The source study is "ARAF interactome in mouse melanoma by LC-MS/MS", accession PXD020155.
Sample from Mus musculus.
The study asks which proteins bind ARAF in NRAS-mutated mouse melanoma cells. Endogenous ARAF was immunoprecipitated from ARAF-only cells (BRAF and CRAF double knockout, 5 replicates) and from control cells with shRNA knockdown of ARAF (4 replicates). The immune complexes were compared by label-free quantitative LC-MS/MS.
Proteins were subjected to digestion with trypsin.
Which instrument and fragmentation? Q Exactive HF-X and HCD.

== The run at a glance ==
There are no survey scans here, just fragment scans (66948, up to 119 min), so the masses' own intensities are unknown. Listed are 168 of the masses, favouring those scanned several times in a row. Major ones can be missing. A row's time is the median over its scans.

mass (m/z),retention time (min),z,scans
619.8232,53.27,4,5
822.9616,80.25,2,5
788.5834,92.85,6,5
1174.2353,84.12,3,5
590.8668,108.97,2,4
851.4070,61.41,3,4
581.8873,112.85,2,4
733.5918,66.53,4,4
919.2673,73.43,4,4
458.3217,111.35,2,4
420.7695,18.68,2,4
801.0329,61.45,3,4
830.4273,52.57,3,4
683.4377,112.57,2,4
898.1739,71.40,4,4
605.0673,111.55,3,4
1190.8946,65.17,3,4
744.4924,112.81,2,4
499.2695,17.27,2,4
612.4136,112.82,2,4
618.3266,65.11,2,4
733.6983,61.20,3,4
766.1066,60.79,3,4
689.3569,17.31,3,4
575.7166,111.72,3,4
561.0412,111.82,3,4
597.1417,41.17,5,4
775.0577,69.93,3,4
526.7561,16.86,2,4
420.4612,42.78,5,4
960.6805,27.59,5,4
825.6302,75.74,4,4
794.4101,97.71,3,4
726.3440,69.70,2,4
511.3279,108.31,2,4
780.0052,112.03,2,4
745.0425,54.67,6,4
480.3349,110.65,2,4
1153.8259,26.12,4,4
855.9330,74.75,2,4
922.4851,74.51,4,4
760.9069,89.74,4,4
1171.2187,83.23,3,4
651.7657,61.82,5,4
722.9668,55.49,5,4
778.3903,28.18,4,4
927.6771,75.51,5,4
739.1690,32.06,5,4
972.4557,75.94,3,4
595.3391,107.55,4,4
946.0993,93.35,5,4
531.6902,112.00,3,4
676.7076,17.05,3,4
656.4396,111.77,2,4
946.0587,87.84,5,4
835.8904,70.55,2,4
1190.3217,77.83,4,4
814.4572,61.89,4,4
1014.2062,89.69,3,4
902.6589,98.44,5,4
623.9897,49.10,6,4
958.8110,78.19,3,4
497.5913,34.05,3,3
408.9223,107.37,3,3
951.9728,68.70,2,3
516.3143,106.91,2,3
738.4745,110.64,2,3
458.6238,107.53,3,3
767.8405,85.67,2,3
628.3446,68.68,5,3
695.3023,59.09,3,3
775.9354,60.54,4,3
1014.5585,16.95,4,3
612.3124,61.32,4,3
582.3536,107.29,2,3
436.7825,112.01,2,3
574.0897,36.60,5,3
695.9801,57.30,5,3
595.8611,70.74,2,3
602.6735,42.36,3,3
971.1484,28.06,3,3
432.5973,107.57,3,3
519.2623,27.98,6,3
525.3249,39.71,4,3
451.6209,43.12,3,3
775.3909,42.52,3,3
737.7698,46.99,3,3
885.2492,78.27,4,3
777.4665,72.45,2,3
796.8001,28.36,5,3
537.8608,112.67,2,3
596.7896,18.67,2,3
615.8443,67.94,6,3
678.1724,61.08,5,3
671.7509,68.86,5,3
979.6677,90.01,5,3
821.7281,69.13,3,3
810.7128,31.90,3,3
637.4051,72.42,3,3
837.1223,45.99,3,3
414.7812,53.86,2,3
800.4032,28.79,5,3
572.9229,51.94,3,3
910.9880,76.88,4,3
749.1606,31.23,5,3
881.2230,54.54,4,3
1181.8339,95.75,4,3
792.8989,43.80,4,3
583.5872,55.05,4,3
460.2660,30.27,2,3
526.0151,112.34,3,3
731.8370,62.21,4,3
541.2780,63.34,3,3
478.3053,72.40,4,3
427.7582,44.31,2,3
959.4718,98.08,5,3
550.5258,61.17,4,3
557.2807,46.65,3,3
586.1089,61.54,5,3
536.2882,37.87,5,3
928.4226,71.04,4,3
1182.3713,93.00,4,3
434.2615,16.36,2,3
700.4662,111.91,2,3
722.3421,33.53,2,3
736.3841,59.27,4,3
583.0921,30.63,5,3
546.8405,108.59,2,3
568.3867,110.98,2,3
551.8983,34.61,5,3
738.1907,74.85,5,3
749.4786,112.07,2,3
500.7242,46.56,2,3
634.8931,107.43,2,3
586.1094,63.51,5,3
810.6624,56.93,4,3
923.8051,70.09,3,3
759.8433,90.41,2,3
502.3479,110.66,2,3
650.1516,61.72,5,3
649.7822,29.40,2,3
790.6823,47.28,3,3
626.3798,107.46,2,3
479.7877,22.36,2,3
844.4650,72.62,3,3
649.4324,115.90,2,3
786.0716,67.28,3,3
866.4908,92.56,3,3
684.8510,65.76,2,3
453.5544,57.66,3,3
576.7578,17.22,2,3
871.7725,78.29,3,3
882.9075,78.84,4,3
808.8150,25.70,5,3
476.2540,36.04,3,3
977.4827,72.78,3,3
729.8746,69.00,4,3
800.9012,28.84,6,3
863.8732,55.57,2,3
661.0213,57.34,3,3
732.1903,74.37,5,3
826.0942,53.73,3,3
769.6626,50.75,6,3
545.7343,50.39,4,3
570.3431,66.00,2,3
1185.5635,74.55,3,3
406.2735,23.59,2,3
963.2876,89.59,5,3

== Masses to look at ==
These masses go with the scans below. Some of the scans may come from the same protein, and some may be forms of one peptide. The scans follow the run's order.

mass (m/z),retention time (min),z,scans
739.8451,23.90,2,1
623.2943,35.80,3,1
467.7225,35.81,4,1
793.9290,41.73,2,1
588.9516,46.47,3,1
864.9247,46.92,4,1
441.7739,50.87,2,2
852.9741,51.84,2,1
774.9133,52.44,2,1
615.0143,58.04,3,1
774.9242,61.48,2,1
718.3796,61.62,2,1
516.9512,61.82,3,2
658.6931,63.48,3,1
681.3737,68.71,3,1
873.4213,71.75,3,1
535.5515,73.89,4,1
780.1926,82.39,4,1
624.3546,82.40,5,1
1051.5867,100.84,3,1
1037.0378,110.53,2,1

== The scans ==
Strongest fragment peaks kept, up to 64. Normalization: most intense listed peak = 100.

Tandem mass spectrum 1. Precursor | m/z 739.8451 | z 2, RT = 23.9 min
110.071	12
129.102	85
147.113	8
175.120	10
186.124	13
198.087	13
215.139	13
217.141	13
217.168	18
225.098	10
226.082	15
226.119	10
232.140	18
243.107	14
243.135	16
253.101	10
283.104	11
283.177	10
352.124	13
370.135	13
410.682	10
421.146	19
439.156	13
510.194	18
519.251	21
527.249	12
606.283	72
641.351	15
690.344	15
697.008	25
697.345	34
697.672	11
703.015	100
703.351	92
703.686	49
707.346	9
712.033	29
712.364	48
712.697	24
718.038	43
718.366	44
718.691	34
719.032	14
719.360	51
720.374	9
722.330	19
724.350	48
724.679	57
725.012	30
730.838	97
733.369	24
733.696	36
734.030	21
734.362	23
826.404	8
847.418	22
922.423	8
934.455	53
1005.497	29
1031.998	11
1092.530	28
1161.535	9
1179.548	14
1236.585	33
Assigned peaks:
ion	m/z
y(1) +R	175.120
y(2) +G	232.140
y(5) +SAE	519.251
y(6) +S	606.283
y(7) +I	719.360
y(8) +Q	847.418
y(9) +S	934.455
y(10) +A	1005.497
y(11) +S	1092.530
y(12) +S	1179.548
y(13) +G	1236.585
b(2) +QN	243.107
y(12)-18	1161.535
b(2)-18	225.098
b(2)-17	226.082
b(3)-17	283.104
b(4)-17	370.135
p-18(2+)	730.838
Best match: QNGSSASQISSAEGR
Probability correct: 99%
From: E3 ubiquitin-protein ligase Praja-1 (Pja1, O55176)

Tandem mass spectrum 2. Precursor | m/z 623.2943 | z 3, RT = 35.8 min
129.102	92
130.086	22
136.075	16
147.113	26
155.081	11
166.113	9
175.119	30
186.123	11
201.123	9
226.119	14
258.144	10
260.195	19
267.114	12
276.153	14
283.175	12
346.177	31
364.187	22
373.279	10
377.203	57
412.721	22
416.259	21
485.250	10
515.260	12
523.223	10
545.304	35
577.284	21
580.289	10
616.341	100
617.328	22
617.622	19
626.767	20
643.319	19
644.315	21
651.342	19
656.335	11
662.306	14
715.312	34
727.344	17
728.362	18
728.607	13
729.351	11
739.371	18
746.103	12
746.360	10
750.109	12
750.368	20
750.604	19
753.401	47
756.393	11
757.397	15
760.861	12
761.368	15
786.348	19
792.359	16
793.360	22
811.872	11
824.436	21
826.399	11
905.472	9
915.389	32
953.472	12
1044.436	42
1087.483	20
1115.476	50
Assigned peaks:
ion	m/z
y(1) +R	175.119
y(4) +GLA	416.259
y(5) +E	545.304
y(6) +A	616.341
y(7) +H	753.401
y(7)(2+)	377.203
y(8) +A	824.436
y(8)(2+)	412.721
y(9) +E	953.472
y(11)(2+) +AE	577.284
b(6)	715.312
b(7) +A	786.348
b(8) +E	915.389
b(9) +E	1044.436
b(10) +A	1115.476
b(11)(2+) +H	626.767
b(15)(2+)	811.872
a(10)	1087.483
p-17(3+)	617.622
Best match: WRDAADAEEAHAEGLAR
Probability correct: 99%
From: E3 ubiquitin-protein ligase Praja-1 (Pja1, O55176)

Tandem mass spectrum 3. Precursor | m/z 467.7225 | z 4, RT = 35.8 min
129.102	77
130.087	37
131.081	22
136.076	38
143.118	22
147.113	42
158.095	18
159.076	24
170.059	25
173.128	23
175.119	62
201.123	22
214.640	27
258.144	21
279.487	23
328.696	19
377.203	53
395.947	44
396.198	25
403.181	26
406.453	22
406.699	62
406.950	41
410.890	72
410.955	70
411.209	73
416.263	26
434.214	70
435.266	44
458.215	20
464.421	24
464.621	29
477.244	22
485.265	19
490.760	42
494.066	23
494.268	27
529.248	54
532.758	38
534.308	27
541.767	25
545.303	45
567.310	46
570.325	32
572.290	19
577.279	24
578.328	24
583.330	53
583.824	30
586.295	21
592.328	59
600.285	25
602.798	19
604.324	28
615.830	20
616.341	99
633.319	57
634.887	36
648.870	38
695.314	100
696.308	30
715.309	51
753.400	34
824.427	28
Same neutral mass as scan 2, at another charge and at about the same time. Shared peaks include scan 2's y(1), y(4), y(5), y(6), y(7), y(7)(2+), y(8) and y(11)(2+).
Assigned peaks:
ion	m/z
y(1) +R	175.119
y(4) +GLA	416.263
y(5) +E	545.303
y(6) +A	616.341
y(7) +H	753.400
y(7)(2+)	377.203
y(8) +A	824.427
y(9)(2+) +E	477.244
y(10)(2+) +E	541.767
y(11)(2+) +A	577.279
b(3) +WRD	458.215
b(4) +A	529.248
b(5) +A	600.285
b(6) +D	715.309
y(1)-17	158.095
y(10)-18(2+)	532.758
a(5)	572.290
Best match: WRDAADAEEAHAEGLAR
Probability correct: 99%
From: E3 ubiquitin-protein ligase Praja-1 (Pja1, O55176)

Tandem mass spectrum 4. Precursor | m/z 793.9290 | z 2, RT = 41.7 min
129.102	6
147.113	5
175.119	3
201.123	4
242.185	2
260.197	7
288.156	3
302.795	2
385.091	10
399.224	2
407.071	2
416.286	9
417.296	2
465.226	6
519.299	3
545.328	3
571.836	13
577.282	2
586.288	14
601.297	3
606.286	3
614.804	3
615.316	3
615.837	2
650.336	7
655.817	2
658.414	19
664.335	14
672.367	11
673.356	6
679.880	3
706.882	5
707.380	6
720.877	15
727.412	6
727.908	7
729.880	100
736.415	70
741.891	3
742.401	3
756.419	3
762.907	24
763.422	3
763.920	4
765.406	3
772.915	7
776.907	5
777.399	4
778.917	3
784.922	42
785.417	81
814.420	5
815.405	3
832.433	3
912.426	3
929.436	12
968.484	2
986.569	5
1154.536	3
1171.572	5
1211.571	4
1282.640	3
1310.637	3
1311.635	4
Assigned peaks:
ion	m/z
y(1) +K	147.113
y(2) +I	260.197
y(4) +GV	416.286
y(5) +E	545.328
y(6) +I	658.414
y(9) +GRD	986.569
y(10)(2+) +R	571.836
y(12)(2+) +SE	679.880
y(13)(2+) +I	736.415
b(5)	601.297
b(7) +GR	814.420
b(8) +D	929.436
b(8)(2+)	465.226
b(10) +IE	1171.572
b(10)(2+)	586.288
b(11)(2+) +G	614.804
b(12)(2+) +V	664.335
b(13)(2+) +I	720.877
y(1)-18	129.102
y(2)-18	242.185
y(7)-17	756.419
y(13)-18(2+)	727.412
y(13)-17(2+)	727.908
b(8)-17	912.426
b(10)-17	1154.536
b(10)-18(2+)	577.282
b(11)-17	1211.571
b(11)-17(2+)	606.286
b(12)-17	1310.637
b(12)-17(2+)	655.817
a(2)	201.123
a(3)	288.156
p-18(2+)	784.922
p-17(2+)	785.417
IEGV internal	399.224
b(12)-17 isotope	1311.635
Best match: DISERGRDIEGVIK
Probability correct: 99%
From: Uridine-cytidine kinase-like 1 (Uckl1, Q91YL3)

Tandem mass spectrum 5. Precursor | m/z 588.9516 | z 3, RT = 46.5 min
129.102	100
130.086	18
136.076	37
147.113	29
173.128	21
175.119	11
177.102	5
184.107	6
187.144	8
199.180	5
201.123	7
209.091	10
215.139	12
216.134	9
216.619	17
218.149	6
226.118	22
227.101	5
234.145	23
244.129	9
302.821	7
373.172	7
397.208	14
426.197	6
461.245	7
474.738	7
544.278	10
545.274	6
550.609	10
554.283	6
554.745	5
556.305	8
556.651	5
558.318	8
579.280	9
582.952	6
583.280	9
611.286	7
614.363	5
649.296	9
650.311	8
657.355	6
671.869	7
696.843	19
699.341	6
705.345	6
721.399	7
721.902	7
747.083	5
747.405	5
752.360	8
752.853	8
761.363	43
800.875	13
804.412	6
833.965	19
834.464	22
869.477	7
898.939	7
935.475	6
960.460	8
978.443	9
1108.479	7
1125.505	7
Assigned peaks:
ion	m/z
y(1) +K	147.113
y(2) +S	234.145
y(3) +Y	397.208
y(4) +F	544.278
y(5) +I	657.355
y(11)(2+)	696.843
y(12)(2+) +E	761.363
y(13)(3+) +K	550.609
b(2) +DK	244.129
b(3) +E	373.172
b(9)	1108.479
b(9)(2+)	554.745
b(10)(2+) +I	611.286
y(1)-18	129.102
y(1)-17	130.086
y(12)-18(2+)	752.360
y(12)-17(2+)	752.853
b(2)-18	226.118
b(2)-17	227.101
b(6)-18	699.341
a(2)	216.134
p-18(3+)	582.952
p-17(3+)	583.280
immonium Y	136.076
Best match: DKETSRDEFIFYSK
Probability correct: 99%
From: Uridine-cytidine kinase-like 1 (Uckl1, Q91YL3)

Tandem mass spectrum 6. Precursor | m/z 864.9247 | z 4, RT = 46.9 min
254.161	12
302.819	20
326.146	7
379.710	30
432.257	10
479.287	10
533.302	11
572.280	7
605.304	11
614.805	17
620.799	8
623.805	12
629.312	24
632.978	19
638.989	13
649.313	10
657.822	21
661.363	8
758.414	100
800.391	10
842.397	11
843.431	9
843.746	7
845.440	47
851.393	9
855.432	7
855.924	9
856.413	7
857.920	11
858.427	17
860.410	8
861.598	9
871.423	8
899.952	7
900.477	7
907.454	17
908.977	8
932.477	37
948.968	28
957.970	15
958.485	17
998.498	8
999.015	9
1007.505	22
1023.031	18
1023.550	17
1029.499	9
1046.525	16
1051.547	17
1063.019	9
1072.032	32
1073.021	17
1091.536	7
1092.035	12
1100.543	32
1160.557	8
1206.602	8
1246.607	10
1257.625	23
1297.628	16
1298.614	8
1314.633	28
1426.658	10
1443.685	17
Assigned peaks:
ion	m/z
y(4)	432.257
y(5) +T	533.302
y(6) +Q	661.363
y(7) +P	758.414
y(7)(2+)	379.710
y(8) +S	845.440
y(9) +S	932.477
y(10) +N	1046.525
y(11) +N	1160.557
y(12) +P	1257.625
y(12)(2+)	629.312
y(13) +G	1314.633
y(13)(2+)	657.822
y(14) +E	1443.685
b(2) +RP	254.161
b(11)	1246.607
b(11)(2+)	623.805
b(15)(2+)	857.920
b(15)(3+)	572.280
b(16)(2+) +V	907.454
b(16)(3+)	605.304
b(17)(2+) +T	957.970
b(17)(3+)	638.989
b(18)(2+) +V	1007.505
b(19)(2+) +E	1072.032
b(20)(2+) +G	1100.543
b(23)(3+) +PNN	842.397
b(24)(3+) +S	871.423
y(10)-17	1029.499
y(12)-17(2+)	620.799
y(13)-17	1297.628
y(13)-17(2+)	649.313
y(14)-17	1426.658
b(4)-98	479.287
b(11)-18(2+)	614.805
b(17)-98(2+)	908.977
b(17)-18(2+)	948.968
b(18)-18(2+)	998.498
b(19)-98(2+)	1023.031
b(19)-18(2+)	1063.019
b(20)-98(2+)	1051.547
b(20)-18(2+)	1091.536
b(20)-17(2+)	1092.035
p-18(4+)	860.410
PNN internal	326.146
b(15)(2+) isotope	858.427
Best match: RPRS[+79.9663]PGSNSKVPEIEVTVEGPNNSSPQTSAVR
Probability correct: 45%
Alternatives: RPRSPGSNS[+79.9663]KVPEIEVTVEGPNNSSPQTSAVR (confidence 5%); RPRSPGS[+79.9663]NSKVPEIEVTVEGPNNSSPQTSAVR (confidence 5%); something unlisted (confidence 45%)
The doubt is over which residue is modified.
From: General transcription factor II-I (Gtf2i, Q9ESZ8), if the peptide is right

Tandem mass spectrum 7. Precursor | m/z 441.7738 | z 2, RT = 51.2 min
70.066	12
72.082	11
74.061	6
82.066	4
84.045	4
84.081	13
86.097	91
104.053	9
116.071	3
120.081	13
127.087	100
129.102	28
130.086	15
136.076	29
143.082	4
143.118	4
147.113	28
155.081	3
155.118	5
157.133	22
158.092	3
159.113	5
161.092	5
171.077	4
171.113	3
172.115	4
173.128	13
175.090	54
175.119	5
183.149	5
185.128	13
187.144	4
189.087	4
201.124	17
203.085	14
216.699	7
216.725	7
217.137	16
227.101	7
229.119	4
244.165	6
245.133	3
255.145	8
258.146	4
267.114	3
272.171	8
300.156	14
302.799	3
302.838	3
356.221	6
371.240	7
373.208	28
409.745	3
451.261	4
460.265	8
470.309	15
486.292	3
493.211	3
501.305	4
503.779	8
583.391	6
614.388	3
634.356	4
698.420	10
Assigned peaks:
ion	m/z
y(1) +R	175.119
y(2) +P	272.171
y(3) +V	371.240
y(4) +V	470.309
y(5) +I	583.391
y(6) +D	698.420
b(2) +LA	185.128
b(3) +D	300.156
y(1)-17	158.092
y(2)-17	255.145
a(2)	157.133
immonium P	70.066
immonium V	72.082
immonium L/I	86.097
Best match: LADIVVPR
Probability correct: 99%
From: Uridine-cytidine kinase-like 1 (Uckl1, Q91YL3)

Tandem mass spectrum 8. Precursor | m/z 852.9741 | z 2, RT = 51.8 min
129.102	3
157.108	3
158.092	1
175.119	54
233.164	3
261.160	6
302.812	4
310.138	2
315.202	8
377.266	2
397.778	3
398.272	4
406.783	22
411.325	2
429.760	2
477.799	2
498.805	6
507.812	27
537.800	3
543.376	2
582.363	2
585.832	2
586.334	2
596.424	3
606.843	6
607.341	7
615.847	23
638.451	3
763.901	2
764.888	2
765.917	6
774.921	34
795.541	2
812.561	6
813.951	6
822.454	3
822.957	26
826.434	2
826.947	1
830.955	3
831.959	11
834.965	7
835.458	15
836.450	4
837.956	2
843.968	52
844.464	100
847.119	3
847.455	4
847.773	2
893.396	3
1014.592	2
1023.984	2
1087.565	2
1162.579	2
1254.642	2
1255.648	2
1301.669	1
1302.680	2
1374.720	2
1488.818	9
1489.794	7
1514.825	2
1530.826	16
Assigned peaks:
ion	m/z
y(1) +R	175.119
y(4) +LVR	543.376
y(6) +IR	812.561
y(8)(2+) +SD	507.812
y(10)(2+) +TD	615.847
b(2) +IF	261.160
b(8)	893.396
b(10) +IR	1162.579
b(12) +LV	1374.720
b(13) +R	1530.826
b(13)(2+)	765.917
y(1)-18	157.108
y(1)-17	158.092
y(6)-17	795.541
y(8)-18(2+)	498.805
y(10)-18(2+)	606.843
y(10)-17(2+)	607.341
a(2)	233.164
p-18(2+)	843.968
p-17(2+)	844.464
Best match: IFVDTDSDIRLVRR
Probability correct: 99%
From: Uridine-cytidine kinase-like 1 (Uckl1, Q91YL3)

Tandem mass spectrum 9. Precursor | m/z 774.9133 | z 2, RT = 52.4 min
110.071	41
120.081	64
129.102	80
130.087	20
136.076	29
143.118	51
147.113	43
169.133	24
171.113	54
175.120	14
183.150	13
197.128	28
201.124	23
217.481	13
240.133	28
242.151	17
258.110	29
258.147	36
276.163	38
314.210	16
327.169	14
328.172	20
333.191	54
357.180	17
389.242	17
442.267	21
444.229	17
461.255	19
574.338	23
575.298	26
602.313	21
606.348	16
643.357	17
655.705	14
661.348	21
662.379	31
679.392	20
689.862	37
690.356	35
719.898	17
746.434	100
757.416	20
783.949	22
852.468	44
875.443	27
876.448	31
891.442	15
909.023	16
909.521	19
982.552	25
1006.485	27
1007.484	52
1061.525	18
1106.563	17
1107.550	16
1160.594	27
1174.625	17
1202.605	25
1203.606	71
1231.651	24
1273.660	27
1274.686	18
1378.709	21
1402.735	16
Assigned peaks:
ion	m/z
y(1) +K	147.113
y(3) +IE	389.242
y(10)	1174.625
y(11) +G	1231.651
y(12) +F	1378.709
y(12)(2+)	689.862
b(2) +AV	171.113
b(8)	875.443
b(10) +GE	1061.525
b(11) +V	1160.594
b(12) +I	1273.660
b(13) +E	1402.735
y(1)-18	129.102
y(1)-17	130.087
y(2)-18	258.147
a(2)	143.118
immonium F	120.081
Best match: AVFGGWTRGEVIEK
Probability correct: 99%
From: Patatin-like phospholipase domain-containing protein 6 (Pnpla6, Q3TRM4)

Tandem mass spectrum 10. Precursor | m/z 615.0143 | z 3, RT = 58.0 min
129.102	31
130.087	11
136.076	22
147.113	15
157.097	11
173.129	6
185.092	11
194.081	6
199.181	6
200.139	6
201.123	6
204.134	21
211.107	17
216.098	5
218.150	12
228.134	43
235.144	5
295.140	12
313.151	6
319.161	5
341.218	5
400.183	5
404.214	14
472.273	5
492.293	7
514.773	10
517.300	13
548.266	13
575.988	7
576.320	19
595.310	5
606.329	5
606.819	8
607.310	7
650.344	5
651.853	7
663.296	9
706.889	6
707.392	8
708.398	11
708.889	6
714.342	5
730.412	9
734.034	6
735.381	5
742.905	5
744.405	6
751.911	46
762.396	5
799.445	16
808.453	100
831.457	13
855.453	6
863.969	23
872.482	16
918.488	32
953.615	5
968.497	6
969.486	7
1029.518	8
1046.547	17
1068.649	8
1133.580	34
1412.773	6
Assigned peaks:
ion	m/z
y(1) +K	147.113
y(2) +G	204.134
y(3) +D	319.161
y(5) +QT	548.266
y(6) +D	663.296
y(10)(2+)	595.310
y(11)(2+) +L	651.853
y(12)(2+) +L	708.398
y(13)(2+) +S	751.911
y(14)(2+) +L	808.453
y(15)(2+) +Q	872.482
b(2) +VQ	228.134
b(3) +L	341.218
y(1)-18	129.102
y(1)-17	130.087
y(13)-18(2+)	742.905
y(14)-18(2+)	799.445
y(15)-17(2+)	863.969
b(2)-17	211.107
a(2)	200.139
LS-28 internal	173.129
LS internal	201.123
Best match: VQLSLLERLKDQTDGK
Probability correct: 99%
From: Monofunctional C1-tetrahydrofolate synthase, mitochondrial (Mthfd1l, Q3V3R1)

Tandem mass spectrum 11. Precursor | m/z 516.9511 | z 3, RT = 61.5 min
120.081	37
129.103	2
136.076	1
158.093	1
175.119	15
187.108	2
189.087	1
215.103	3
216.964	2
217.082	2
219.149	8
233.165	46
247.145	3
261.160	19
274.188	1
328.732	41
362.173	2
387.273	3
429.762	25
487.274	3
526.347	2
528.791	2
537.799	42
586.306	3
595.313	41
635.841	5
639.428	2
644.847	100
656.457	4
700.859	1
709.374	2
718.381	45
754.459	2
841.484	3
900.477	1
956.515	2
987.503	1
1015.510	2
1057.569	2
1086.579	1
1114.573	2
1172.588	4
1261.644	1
Compared with scan 8, this peptide measures about 156.10 Da lighter. Shared peaks include scan 8's b(2) and y(1). Moved by the same mass, divided by the ion's charge: scan 8's y(4) to 387.273 (y(3) here), y(6) to 656.457 (y(5) here), y(8)(2+) to 429.762 (y(7)(2+) here), y(10)(2+) to 537.799 (y(9)(2+) here).
Assigned peaks:
ion	m/z
y(1) +R	175.119
y(2) +V	274.188
y(3) +L	387.273
y(5) +IR	656.457
y(5)(2+)	328.732
y(7)(2+) +SD	429.762
y(8)(2+) +D	487.274
y(9)(2+) +T	537.799
y(10)(2+) +D	595.313
y(11)(2+) +V	644.847
y(12)(2+) +F	718.381
b(2) +IF	261.160
y(1)-17	158.093
y(4)-17	526.347
y(5)-17	639.428
y(6)-17	754.459
y(7)-17	841.484
y(8)-17	956.515
y(9)-17	1057.569
y(9)-18(2+)	528.791
y(10)-17	1172.588
y(10)-18(2+)	586.306
y(11)-18(2+)	635.841
y(12)-18(2+)	709.374
a(2)	233.165
VD-28 internal	187.108
DT-28 internal	189.087
VD internal	215.103
DT internal	217.082
FV-28 internal	219.149
FV internal	247.145
FVD internal	362.173
immonium F	120.081
Best match: IFVDTDSDIRLVR
Probability correct: 99%
From: Uridine-cytidine kinase-like 1 (Uckl1, Q91YL3)

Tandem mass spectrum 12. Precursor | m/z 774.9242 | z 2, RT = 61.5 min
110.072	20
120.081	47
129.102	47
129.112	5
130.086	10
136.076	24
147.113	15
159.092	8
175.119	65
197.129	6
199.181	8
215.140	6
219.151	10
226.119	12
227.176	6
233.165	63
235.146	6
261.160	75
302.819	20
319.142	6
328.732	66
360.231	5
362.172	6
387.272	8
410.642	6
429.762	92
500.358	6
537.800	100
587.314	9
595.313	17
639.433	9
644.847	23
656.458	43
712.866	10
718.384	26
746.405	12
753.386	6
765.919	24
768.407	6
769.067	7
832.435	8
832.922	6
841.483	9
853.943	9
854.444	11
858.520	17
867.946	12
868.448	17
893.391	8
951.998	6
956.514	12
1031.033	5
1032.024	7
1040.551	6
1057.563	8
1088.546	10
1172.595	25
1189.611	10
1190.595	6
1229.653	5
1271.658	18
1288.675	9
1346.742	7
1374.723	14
The same neutral mass as scan 11, in a different charge state and at about the same time. Shared peaks include that scan's y(1), y(3), y(5), y(7)(2+), y(9)(2+), y(10)(2+), y(11)(2+) and y(12)(2+).
Assigned peaks:
ion	m/z
y(1) +R	175.119
y(3) +LV	387.272
y(5) +IR	656.458
y(7) +SD	858.520
y(7)(2+)	429.762
y(9)(2+) +TD	537.800
y(10) +D	1189.611
y(10)(2+)	595.313
y(11)(2+) +V	644.847
y(12)(2+) +F	718.384
b(2) +IF	261.160
b(3) +V	360.231
b(8)	893.391
b(12)	1374.723
y(5)-17	639.433
y(7)-17	841.483
y(8)-17	956.514
y(9)-17	1057.563
y(10)-17	1172.595
y(11)-17	1271.658
a(2)	233.165
a(12)	1346.742
p-18(2+)	765.919
FVD internal	362.172
immonium F	120.081
immonium R	129.112
Best match: IFVDTDSDIRLVR
Probability correct: 99%
From: Uridine-cytidine kinase-like 1 (Uckl1, Q91YL3)

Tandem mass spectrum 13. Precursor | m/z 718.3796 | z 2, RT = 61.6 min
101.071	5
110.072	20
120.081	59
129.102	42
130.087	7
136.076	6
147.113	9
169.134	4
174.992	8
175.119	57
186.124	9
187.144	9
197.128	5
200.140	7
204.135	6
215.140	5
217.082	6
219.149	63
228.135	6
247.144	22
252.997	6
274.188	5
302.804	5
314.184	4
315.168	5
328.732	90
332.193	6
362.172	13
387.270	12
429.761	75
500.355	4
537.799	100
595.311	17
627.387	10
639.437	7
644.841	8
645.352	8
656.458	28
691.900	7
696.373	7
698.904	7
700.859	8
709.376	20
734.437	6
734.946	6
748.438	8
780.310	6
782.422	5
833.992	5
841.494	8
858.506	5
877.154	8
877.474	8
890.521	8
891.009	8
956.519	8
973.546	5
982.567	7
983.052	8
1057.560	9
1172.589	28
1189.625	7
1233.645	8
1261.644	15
Compared with scan 11, the neutral mass is about 113.09 Da lighter. Recurring here: scan 11's y(1), y(2), y(3), y(5), y(7)(2+), y(9)(2+), y(10)(2+) and y(11)(2+).
Assigned peaks:
ion	m/z
y(1) +R	175.119
y(2) +V	274.188
y(3) +L	387.270
y(5) +IR	656.458
y(7) +SD	858.506
y(7)(2+)	429.761
y(8) +D	973.546
y(9)(2+) +T	537.799
y(10) +D	1189.625
y(10)(2+)	595.311
y(11)(2+) +V	644.841
b(2) +FV	247.144
b(3) +D	362.172
b(7)	780.310
b(11)	1261.644
y(5)-17	639.437
y(7)-17	841.494
y(8)-17	956.519
y(9)-17	1057.560
y(10)-17	1172.589
a(2)	219.149
a(11)	1233.645
p-18(2+)	709.376
DT internal	217.082
immonium F	120.081
Best match: FVDTDSDIRLVR
Probability correct: 99%
From: Uridine-cytidine kinase-like 1 (Uckl1, Q91YL3)

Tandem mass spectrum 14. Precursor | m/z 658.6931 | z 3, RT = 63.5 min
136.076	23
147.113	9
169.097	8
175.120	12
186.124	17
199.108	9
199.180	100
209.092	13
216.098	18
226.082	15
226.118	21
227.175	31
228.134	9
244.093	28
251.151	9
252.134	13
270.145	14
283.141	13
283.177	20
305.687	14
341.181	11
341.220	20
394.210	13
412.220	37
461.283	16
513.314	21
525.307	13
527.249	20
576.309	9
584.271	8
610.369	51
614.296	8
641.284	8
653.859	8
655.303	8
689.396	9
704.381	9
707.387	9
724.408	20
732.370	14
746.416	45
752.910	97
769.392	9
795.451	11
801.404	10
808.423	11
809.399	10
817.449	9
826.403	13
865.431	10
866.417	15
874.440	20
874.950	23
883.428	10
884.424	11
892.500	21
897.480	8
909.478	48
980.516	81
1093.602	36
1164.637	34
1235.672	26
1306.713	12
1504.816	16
Assigned peaks:
ion	m/z
y(1) +K	147.113
y(4) +RTG	461.283
y(5) +D	576.309
y(6) +L	689.396
y(7) +G	746.416
y(8) +Y	909.478
y(9) +A	980.516
y(10) +I	1093.602
y(11) +A	1164.637
y(12) +A	1235.672
y(13) +A	1306.713
y(13)(2+)	653.859
y(14)(2+) +T	704.381
y(15) +P	1504.816
y(15)(2+)	752.910
b(2) +II	227.175
b(3) +N	341.220
y(2)-18	186.124
y(16)-18(2+)	808.423
a(2)	199.180
PT internal	199.108
NE-28 internal	216.098
NE-18 internal	226.082
IN internal	228.134
NE internal	244.093
PTA-18 internal	252.134
PTA internal	270.145
PTAA internal	341.181
PTAAA internal	412.220
PTAAAI internal	525.307
immonium Y	136.076
Best match: IINEPTAAAIAYGLDRTGK
Probability correct: 99%
From: Heat shock 70 kDa protein 1A (Hspa1a, Q61696) (or a close relative)

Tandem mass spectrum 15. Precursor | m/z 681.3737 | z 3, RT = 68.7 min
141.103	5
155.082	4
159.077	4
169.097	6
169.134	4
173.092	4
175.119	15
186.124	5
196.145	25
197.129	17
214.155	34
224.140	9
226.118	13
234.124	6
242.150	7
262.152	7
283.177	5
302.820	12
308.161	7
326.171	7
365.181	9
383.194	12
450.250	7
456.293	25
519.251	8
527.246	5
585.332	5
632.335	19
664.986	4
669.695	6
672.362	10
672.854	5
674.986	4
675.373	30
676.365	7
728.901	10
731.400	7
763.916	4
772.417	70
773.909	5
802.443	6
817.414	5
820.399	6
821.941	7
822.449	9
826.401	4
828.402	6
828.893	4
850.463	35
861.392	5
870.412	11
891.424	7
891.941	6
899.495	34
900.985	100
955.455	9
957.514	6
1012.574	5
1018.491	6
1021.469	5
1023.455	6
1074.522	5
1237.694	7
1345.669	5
Assigned peaks:
ion	m/z
y(1) +R	175.119
y(4) +PAL	456.293
y(5) +E	585.332
y(10)	1074.522
y(12)(2+) +LR	672.362
y(13)(2+) +I	728.901
y(14)(2+) +S	772.417
y(16)(2+) +GV	850.463
y(17)(2+) +T	900.985
b(2) +QI	242.150
b(2)-18	224.140
b(3)-17	326.171
b(4)-17	383.194
a(2)	214.155
p-18(3+)	675.373
PA-28 internal	141.103
TG internal	159.077
PA internal	169.097
Best match: QITGVSILRAGETMEPALR
Probability correct: 99%
From: Uridine-cytidine kinase-like 1 (Uckl1, Q91YL3)

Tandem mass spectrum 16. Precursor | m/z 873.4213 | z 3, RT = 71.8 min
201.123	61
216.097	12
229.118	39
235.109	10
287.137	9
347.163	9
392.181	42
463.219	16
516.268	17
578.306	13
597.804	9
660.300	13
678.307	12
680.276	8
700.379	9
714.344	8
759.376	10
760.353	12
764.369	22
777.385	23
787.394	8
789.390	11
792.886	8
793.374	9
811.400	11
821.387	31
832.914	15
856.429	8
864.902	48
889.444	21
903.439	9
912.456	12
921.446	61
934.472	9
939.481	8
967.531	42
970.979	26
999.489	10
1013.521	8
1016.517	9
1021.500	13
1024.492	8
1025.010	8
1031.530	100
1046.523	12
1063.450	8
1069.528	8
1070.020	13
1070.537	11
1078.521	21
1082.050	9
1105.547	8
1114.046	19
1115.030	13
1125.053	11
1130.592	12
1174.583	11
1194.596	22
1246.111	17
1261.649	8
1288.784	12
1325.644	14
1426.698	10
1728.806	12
Assigned peaks:
ion	m/z
y(4)	578.306
y(6) +AD	764.369
y(8) +GI	934.472
y(9) +P	1031.530
y(9)(2+)	516.268
y(10) +Y	1194.596
y(10)(2+)	597.804
y(11) +M	1325.644
y(12) +T	1426.698
y(14)(2+) +GT	792.886
y(15)(2+) +G	821.387
y(16) +S	1728.806
y(16)(2+)	864.902
y(17)(2+) +L	921.446
y(18)(2+) +V	970.979
y(19)(2+) +T	1021.500
y(20)(2+) +N	1078.521
y(21)(2+) +A	1114.046
b(2) +DL	229.118
b(3) +Y	392.181
b(4) +A	463.219
b(6) +NT	678.307
b(7) +V	777.385
y(9)-64	967.531
y(9)-18	1013.521
y(10)-64	1130.592
y(15)-64(2+)	789.390
y(17)-64(2+)	889.444
y(17)-18(2+)	912.456
y(20)-64(2+)	1046.523
y(20)-18(2+)	1069.528
y(20)-17(2+)	1070.020
y(21)-64(2+)	1082.050
y(21)-17(2+)	1105.547
b(6)-18	660.300
b(7)-18	759.376
b(7)-17	760.353
b(10)-18	1016.517
b(12)-18	1174.583
a(2)	201.123
NT internal	216.097
YA internal	235.109
ANT internal	287.137
Best match: DLYANTVLSGGTTMYPGIADRM[+15.9949]QK
Probability correct: 50%
Alternatives: DLYANTVLSGGTTMYPGLADRM[+15.9949]QK (confidence 50%)
I/L variants: identical fragment masses.
From: Actin, cytoplasmic 2 (Actg1, P63260) (or a close relative)

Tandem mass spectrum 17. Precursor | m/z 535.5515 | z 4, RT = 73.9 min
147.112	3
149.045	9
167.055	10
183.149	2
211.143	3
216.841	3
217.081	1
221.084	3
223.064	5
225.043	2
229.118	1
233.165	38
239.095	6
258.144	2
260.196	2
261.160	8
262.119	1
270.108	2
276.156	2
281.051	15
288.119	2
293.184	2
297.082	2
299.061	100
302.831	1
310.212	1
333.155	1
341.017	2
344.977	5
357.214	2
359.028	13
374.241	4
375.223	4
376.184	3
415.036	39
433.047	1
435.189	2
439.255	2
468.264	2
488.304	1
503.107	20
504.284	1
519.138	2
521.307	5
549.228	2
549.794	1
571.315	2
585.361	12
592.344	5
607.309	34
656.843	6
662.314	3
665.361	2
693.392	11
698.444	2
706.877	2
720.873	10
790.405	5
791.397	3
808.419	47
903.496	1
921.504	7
Assigned peaks:
ion	m/z
y(1) +K	147.112
y(2) +E	276.156
y(3) +V	375.223
y(4) +I	488.304
y(5) +P	585.361
y(5)(2+)	293.184
y(6) +L	698.444
b(7)(2+)	468.264
b(8)(2+) +Y	549.794
b(9)(2+) +D	607.309
b(10)(2+) +V	656.843
b(11)(2+) +Q	720.873
y(2)-18	258.144
y(3)-18	357.214
Best match: RSRFQFLYDVQLPIVEK selected as M+1
Probability correct: 99%
From: Monofunctional C1-tetrahydrofolate synthase, mitochondrial (Mthfd1l, Q3V3R1)

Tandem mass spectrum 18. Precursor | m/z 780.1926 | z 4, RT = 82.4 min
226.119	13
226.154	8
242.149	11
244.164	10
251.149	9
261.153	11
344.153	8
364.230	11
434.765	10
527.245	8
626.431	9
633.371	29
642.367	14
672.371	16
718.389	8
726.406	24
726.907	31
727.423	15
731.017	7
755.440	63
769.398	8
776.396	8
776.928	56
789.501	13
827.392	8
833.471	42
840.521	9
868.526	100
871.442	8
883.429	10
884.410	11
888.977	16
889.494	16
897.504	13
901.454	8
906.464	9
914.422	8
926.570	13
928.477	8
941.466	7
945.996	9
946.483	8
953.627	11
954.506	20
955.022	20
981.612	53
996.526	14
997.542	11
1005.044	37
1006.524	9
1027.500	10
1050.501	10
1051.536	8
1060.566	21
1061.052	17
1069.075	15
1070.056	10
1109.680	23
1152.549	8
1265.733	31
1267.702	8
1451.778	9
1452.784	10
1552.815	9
Assigned peaks:
ion	m/z
y(2) +PK	244.164
y(5) +LRL	626.431
y(6) +Y	789.501
y(7) +H	926.570
y(10) +PEL	1265.733
y(10)(2+)	633.371
y(12) +GE	1451.778
y(12)(2+)	726.406
y(13)(2+) +T	776.928
y(14)(2+) +L	833.471
y(15)(2+) +Q	897.504
y(16)(2+) +N	954.506
y(17)(2+) +T	1005.044
y(18)(2+) +Q	1069.075
b(6)	642.367
b(7) +I	755.440
b(8) +L	868.526
b(8)(2+)	434.765
b(9) +I	981.612
b(10) +Q	1109.680
b(13)(2+) +TNQ	726.907
y(2)-18	226.154
y(15)-17(2+)	888.977
y(16)-17(2+)	945.996
y(17)-17(2+)	996.526
y(18)-17(2+)	1060.566
b(13)-17(2+)	718.389
IQ internal	242.149
LH internal	251.149
y(12) isotope	1452.784
Best match: DVRIGTILIQTNQLTGEPELHYLRLPK
Probability correct: 99%
From: Uridine-cytidine kinase-like 1 (Uckl1, Q91YL3)

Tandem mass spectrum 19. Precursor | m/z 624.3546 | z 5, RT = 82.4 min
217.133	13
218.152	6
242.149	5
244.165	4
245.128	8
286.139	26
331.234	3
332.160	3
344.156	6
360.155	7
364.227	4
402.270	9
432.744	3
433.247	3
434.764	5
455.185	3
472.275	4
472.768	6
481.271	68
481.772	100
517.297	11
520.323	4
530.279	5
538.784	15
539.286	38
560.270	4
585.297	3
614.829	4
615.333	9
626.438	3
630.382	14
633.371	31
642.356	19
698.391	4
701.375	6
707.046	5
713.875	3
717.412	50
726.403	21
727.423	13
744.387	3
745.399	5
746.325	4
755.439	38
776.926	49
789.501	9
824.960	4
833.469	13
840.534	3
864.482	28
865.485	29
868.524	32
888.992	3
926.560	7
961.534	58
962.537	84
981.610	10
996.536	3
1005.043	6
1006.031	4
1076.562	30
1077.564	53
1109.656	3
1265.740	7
Same neutral mass as scan 18, in a different charge state and at about the same time. Recurring here: that scan's y(6), y(7), y(10), y(10)(2+), y(12)(2+), y(13)(2+), y(14)(2+) and y(17)(2+).
Assigned peaks:
ion	m/z
y(2) +PK	244.165
y(5) +LRL	626.438
y(6) +Y	789.501
y(7) +H	926.560
y(8)(2+) +L	520.323
y(10) +PE	1265.740
y(10)(2+)	633.371
y(12)(2+) +GE	726.403
y(13)(2+) +T	776.926
y(14)(2+) +L	833.469
y(17)(2+) +TNQ	1005.043
b(6)	642.356
b(7) +I	755.439
b(8) +L	868.524
b(8)(2+)	434.764
b(9) +I	981.610
b(10) +Q	1109.656
y(15)-17(2+)	888.992
y(17)-17(2+)	996.536
a(8)	840.534
QTN internal	344.156
Best match: DVRIGTILIQTNQLTGEPELHYLRLPK
Probability correct: 99%
From: Uridine-cytidine kinase-like 1 (Uckl1, Q91YL3)

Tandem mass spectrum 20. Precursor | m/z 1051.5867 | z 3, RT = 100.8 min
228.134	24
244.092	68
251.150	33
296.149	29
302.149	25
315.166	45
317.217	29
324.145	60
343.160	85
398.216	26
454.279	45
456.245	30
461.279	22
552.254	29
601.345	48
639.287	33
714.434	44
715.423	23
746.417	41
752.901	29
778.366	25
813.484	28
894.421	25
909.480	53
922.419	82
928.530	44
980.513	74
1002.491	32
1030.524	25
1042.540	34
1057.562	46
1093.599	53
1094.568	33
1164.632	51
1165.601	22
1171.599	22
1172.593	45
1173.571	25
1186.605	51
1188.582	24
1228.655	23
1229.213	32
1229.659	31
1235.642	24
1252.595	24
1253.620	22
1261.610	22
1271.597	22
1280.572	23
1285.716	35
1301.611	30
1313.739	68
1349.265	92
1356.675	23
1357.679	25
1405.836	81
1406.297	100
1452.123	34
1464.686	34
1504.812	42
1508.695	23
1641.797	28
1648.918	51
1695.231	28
Against scan 14, this peptide measures about 1178.68 Da heavier. The peaks in common include scan 14's y(4), y(7), y(8), y(9), y(10), y(11), y(15) and y(15)(2+). Shifted by that mass: scan 14's b(2) to 1405.836 (b(14) here).
Assigned peaks:
ion	m/z
y(4)	461.279
y(7) +GLD	746.417
y(8) +Y	909.480
y(9) +A	980.513
y(10) +I	1093.599
y(11) +A	1164.632
y(15)	1504.812
y(15)(2+)	752.901
y(25)(2+)	1313.739
y(26)(2+) +A	1349.265
b(3) +DAG	244.092
b(4) +V	343.160
b(5) +I	456.245
b(14)	1405.836
b(16) +NE	1648.918
a(4)	315.166
AGV internal	228.134
Best match: DAGVIAGLNVLRIINEPTAAAIAYGLDRTGK
Probability correct: 90%
From: Heat shock 70 kDa protein 1A (Hspa1a, Q61696) (or a close relative)

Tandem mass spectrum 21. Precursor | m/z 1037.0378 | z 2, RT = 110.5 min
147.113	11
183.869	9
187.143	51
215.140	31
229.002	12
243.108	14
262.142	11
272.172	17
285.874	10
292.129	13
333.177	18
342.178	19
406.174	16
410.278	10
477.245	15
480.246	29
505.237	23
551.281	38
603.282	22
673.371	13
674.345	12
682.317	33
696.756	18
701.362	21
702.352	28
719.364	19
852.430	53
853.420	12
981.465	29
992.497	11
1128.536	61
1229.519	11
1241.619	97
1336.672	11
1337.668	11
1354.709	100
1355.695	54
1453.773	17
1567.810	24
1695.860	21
Assigned peaks:
ion	m/z
y(1) +K	147.113
y(2) +D	262.142
y(3) +A	333.177
y(4) +F	480.246
y(5) +A	551.281
y(6) +M	682.317
y(8) +GI	852.430
y(9) +E	981.465
y(10) +F	1128.536
y(11) +I	1241.619
y(12) +I	1354.709
y(13) +V	1453.773
y(14) +N	1567.810
y(16) +GA	1695.860
b(2) +TL	215.140
b(7)	719.364
y(12)-18	1336.672
y(12)-17	1337.668
b(6)-17	603.282
b(7)-18	701.362
b(7)-17	702.352
a(2)	187.143
GAN internal	243.108
YGA internal	292.129
GANV internal	342.178
YGAN internal	406.174
Best match: TLYGANVIIFEGIMAFADK
Probability correct: 99%
From: Uridine-cytidine kinase-like 1 (Uckl1, Q91YL3)

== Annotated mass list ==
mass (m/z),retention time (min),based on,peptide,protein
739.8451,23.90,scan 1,QNGSSASQISSAEGR,Pja1
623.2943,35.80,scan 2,WRDAADAEEAHAEGLAR,Pja1
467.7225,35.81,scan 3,WRDAADAEEAHAEGLAR,Pja1
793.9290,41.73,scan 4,DISERGRDIEGVIK,Uckl1
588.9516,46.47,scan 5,DKETSRDEFIFYSK,Uckl1
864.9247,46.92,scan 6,RPRS[+79.9663]PGSNSKVPEIEVTVEGPNNSSPQTSAVR (only a guess),"Gtf2i, if the peptide is right"
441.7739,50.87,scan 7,LADIVVPR,Uckl1
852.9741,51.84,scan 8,IFVDTDSDIRLVRR,Uckl1
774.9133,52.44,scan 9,AVFGGWTRGEVIEK,Pnpla6
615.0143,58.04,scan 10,VQLSLLERLKDQTDGK,Mthfd1l
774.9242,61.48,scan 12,IFVDTDSDIRLVR,Uckl1
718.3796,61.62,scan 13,FVDTDSDIRLVR,Uckl1
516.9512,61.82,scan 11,IFVDTDSDIRLVR,Uckl1
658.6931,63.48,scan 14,IINEPTAAAIAYGLDRTGK,Hspa1a (or a close relative)
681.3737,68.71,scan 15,QITGVSILRAGETMEPALR,Uckl1
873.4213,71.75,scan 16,DLYANTVLSGGTTMYPGIADRM[+15.9949]QK (I or L uncertain),Actg1 (or a close relative)
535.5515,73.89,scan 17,RSRFQFLYDVQLPIVEK selected as M+1,Mthfd1l
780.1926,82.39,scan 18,DVRIGTILIQTNQLTGEPELHYLRLPK,Uckl1
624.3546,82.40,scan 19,DVRIGTILIQTNQLTGEPELHYLRLPK,Uckl1
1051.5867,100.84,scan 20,DAGVIAGLNVLRIINEPTAAAIAYGLDRTGK,Hspa1a (or a close relative)
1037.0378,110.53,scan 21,TLYGANVIIFEGIMAFADK,Uckl1

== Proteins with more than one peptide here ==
- Scans 1, 2 and 3: 2 peptides of E3 ubiquitin-protein ligase Praja-1 (Pja1, O55176). These scans cover residues 153-167 and 244-260 of its 578 residues.
- Scans 4, 5, 7, 8, 11, 12, 13, 15, 18, 19 and 21: 9 peptides of Uridine-cytidine kinase-like 1 (Uckl1, Q91YL3). These scans cover residues 196-214, 224-237, 241-254, 274-281, 342-355, 393-411 and 416-442 of its 548 residues.
- Scans 10 and 17: 2 peptides of Monofunctional C1-tetrahydrofolate synthase, mitochondrial (Mthfd1l, Q3V3R1). These scans cover residues 397-412 and 851-867 of its 977 residues.
- Scans 14 and 20: 2 peptides of Heat shock 70 kDa protein 1A (Hspa1a, Q61696). These scans cover residues 160-190 of its 641 residues. Each could also come from a close relative.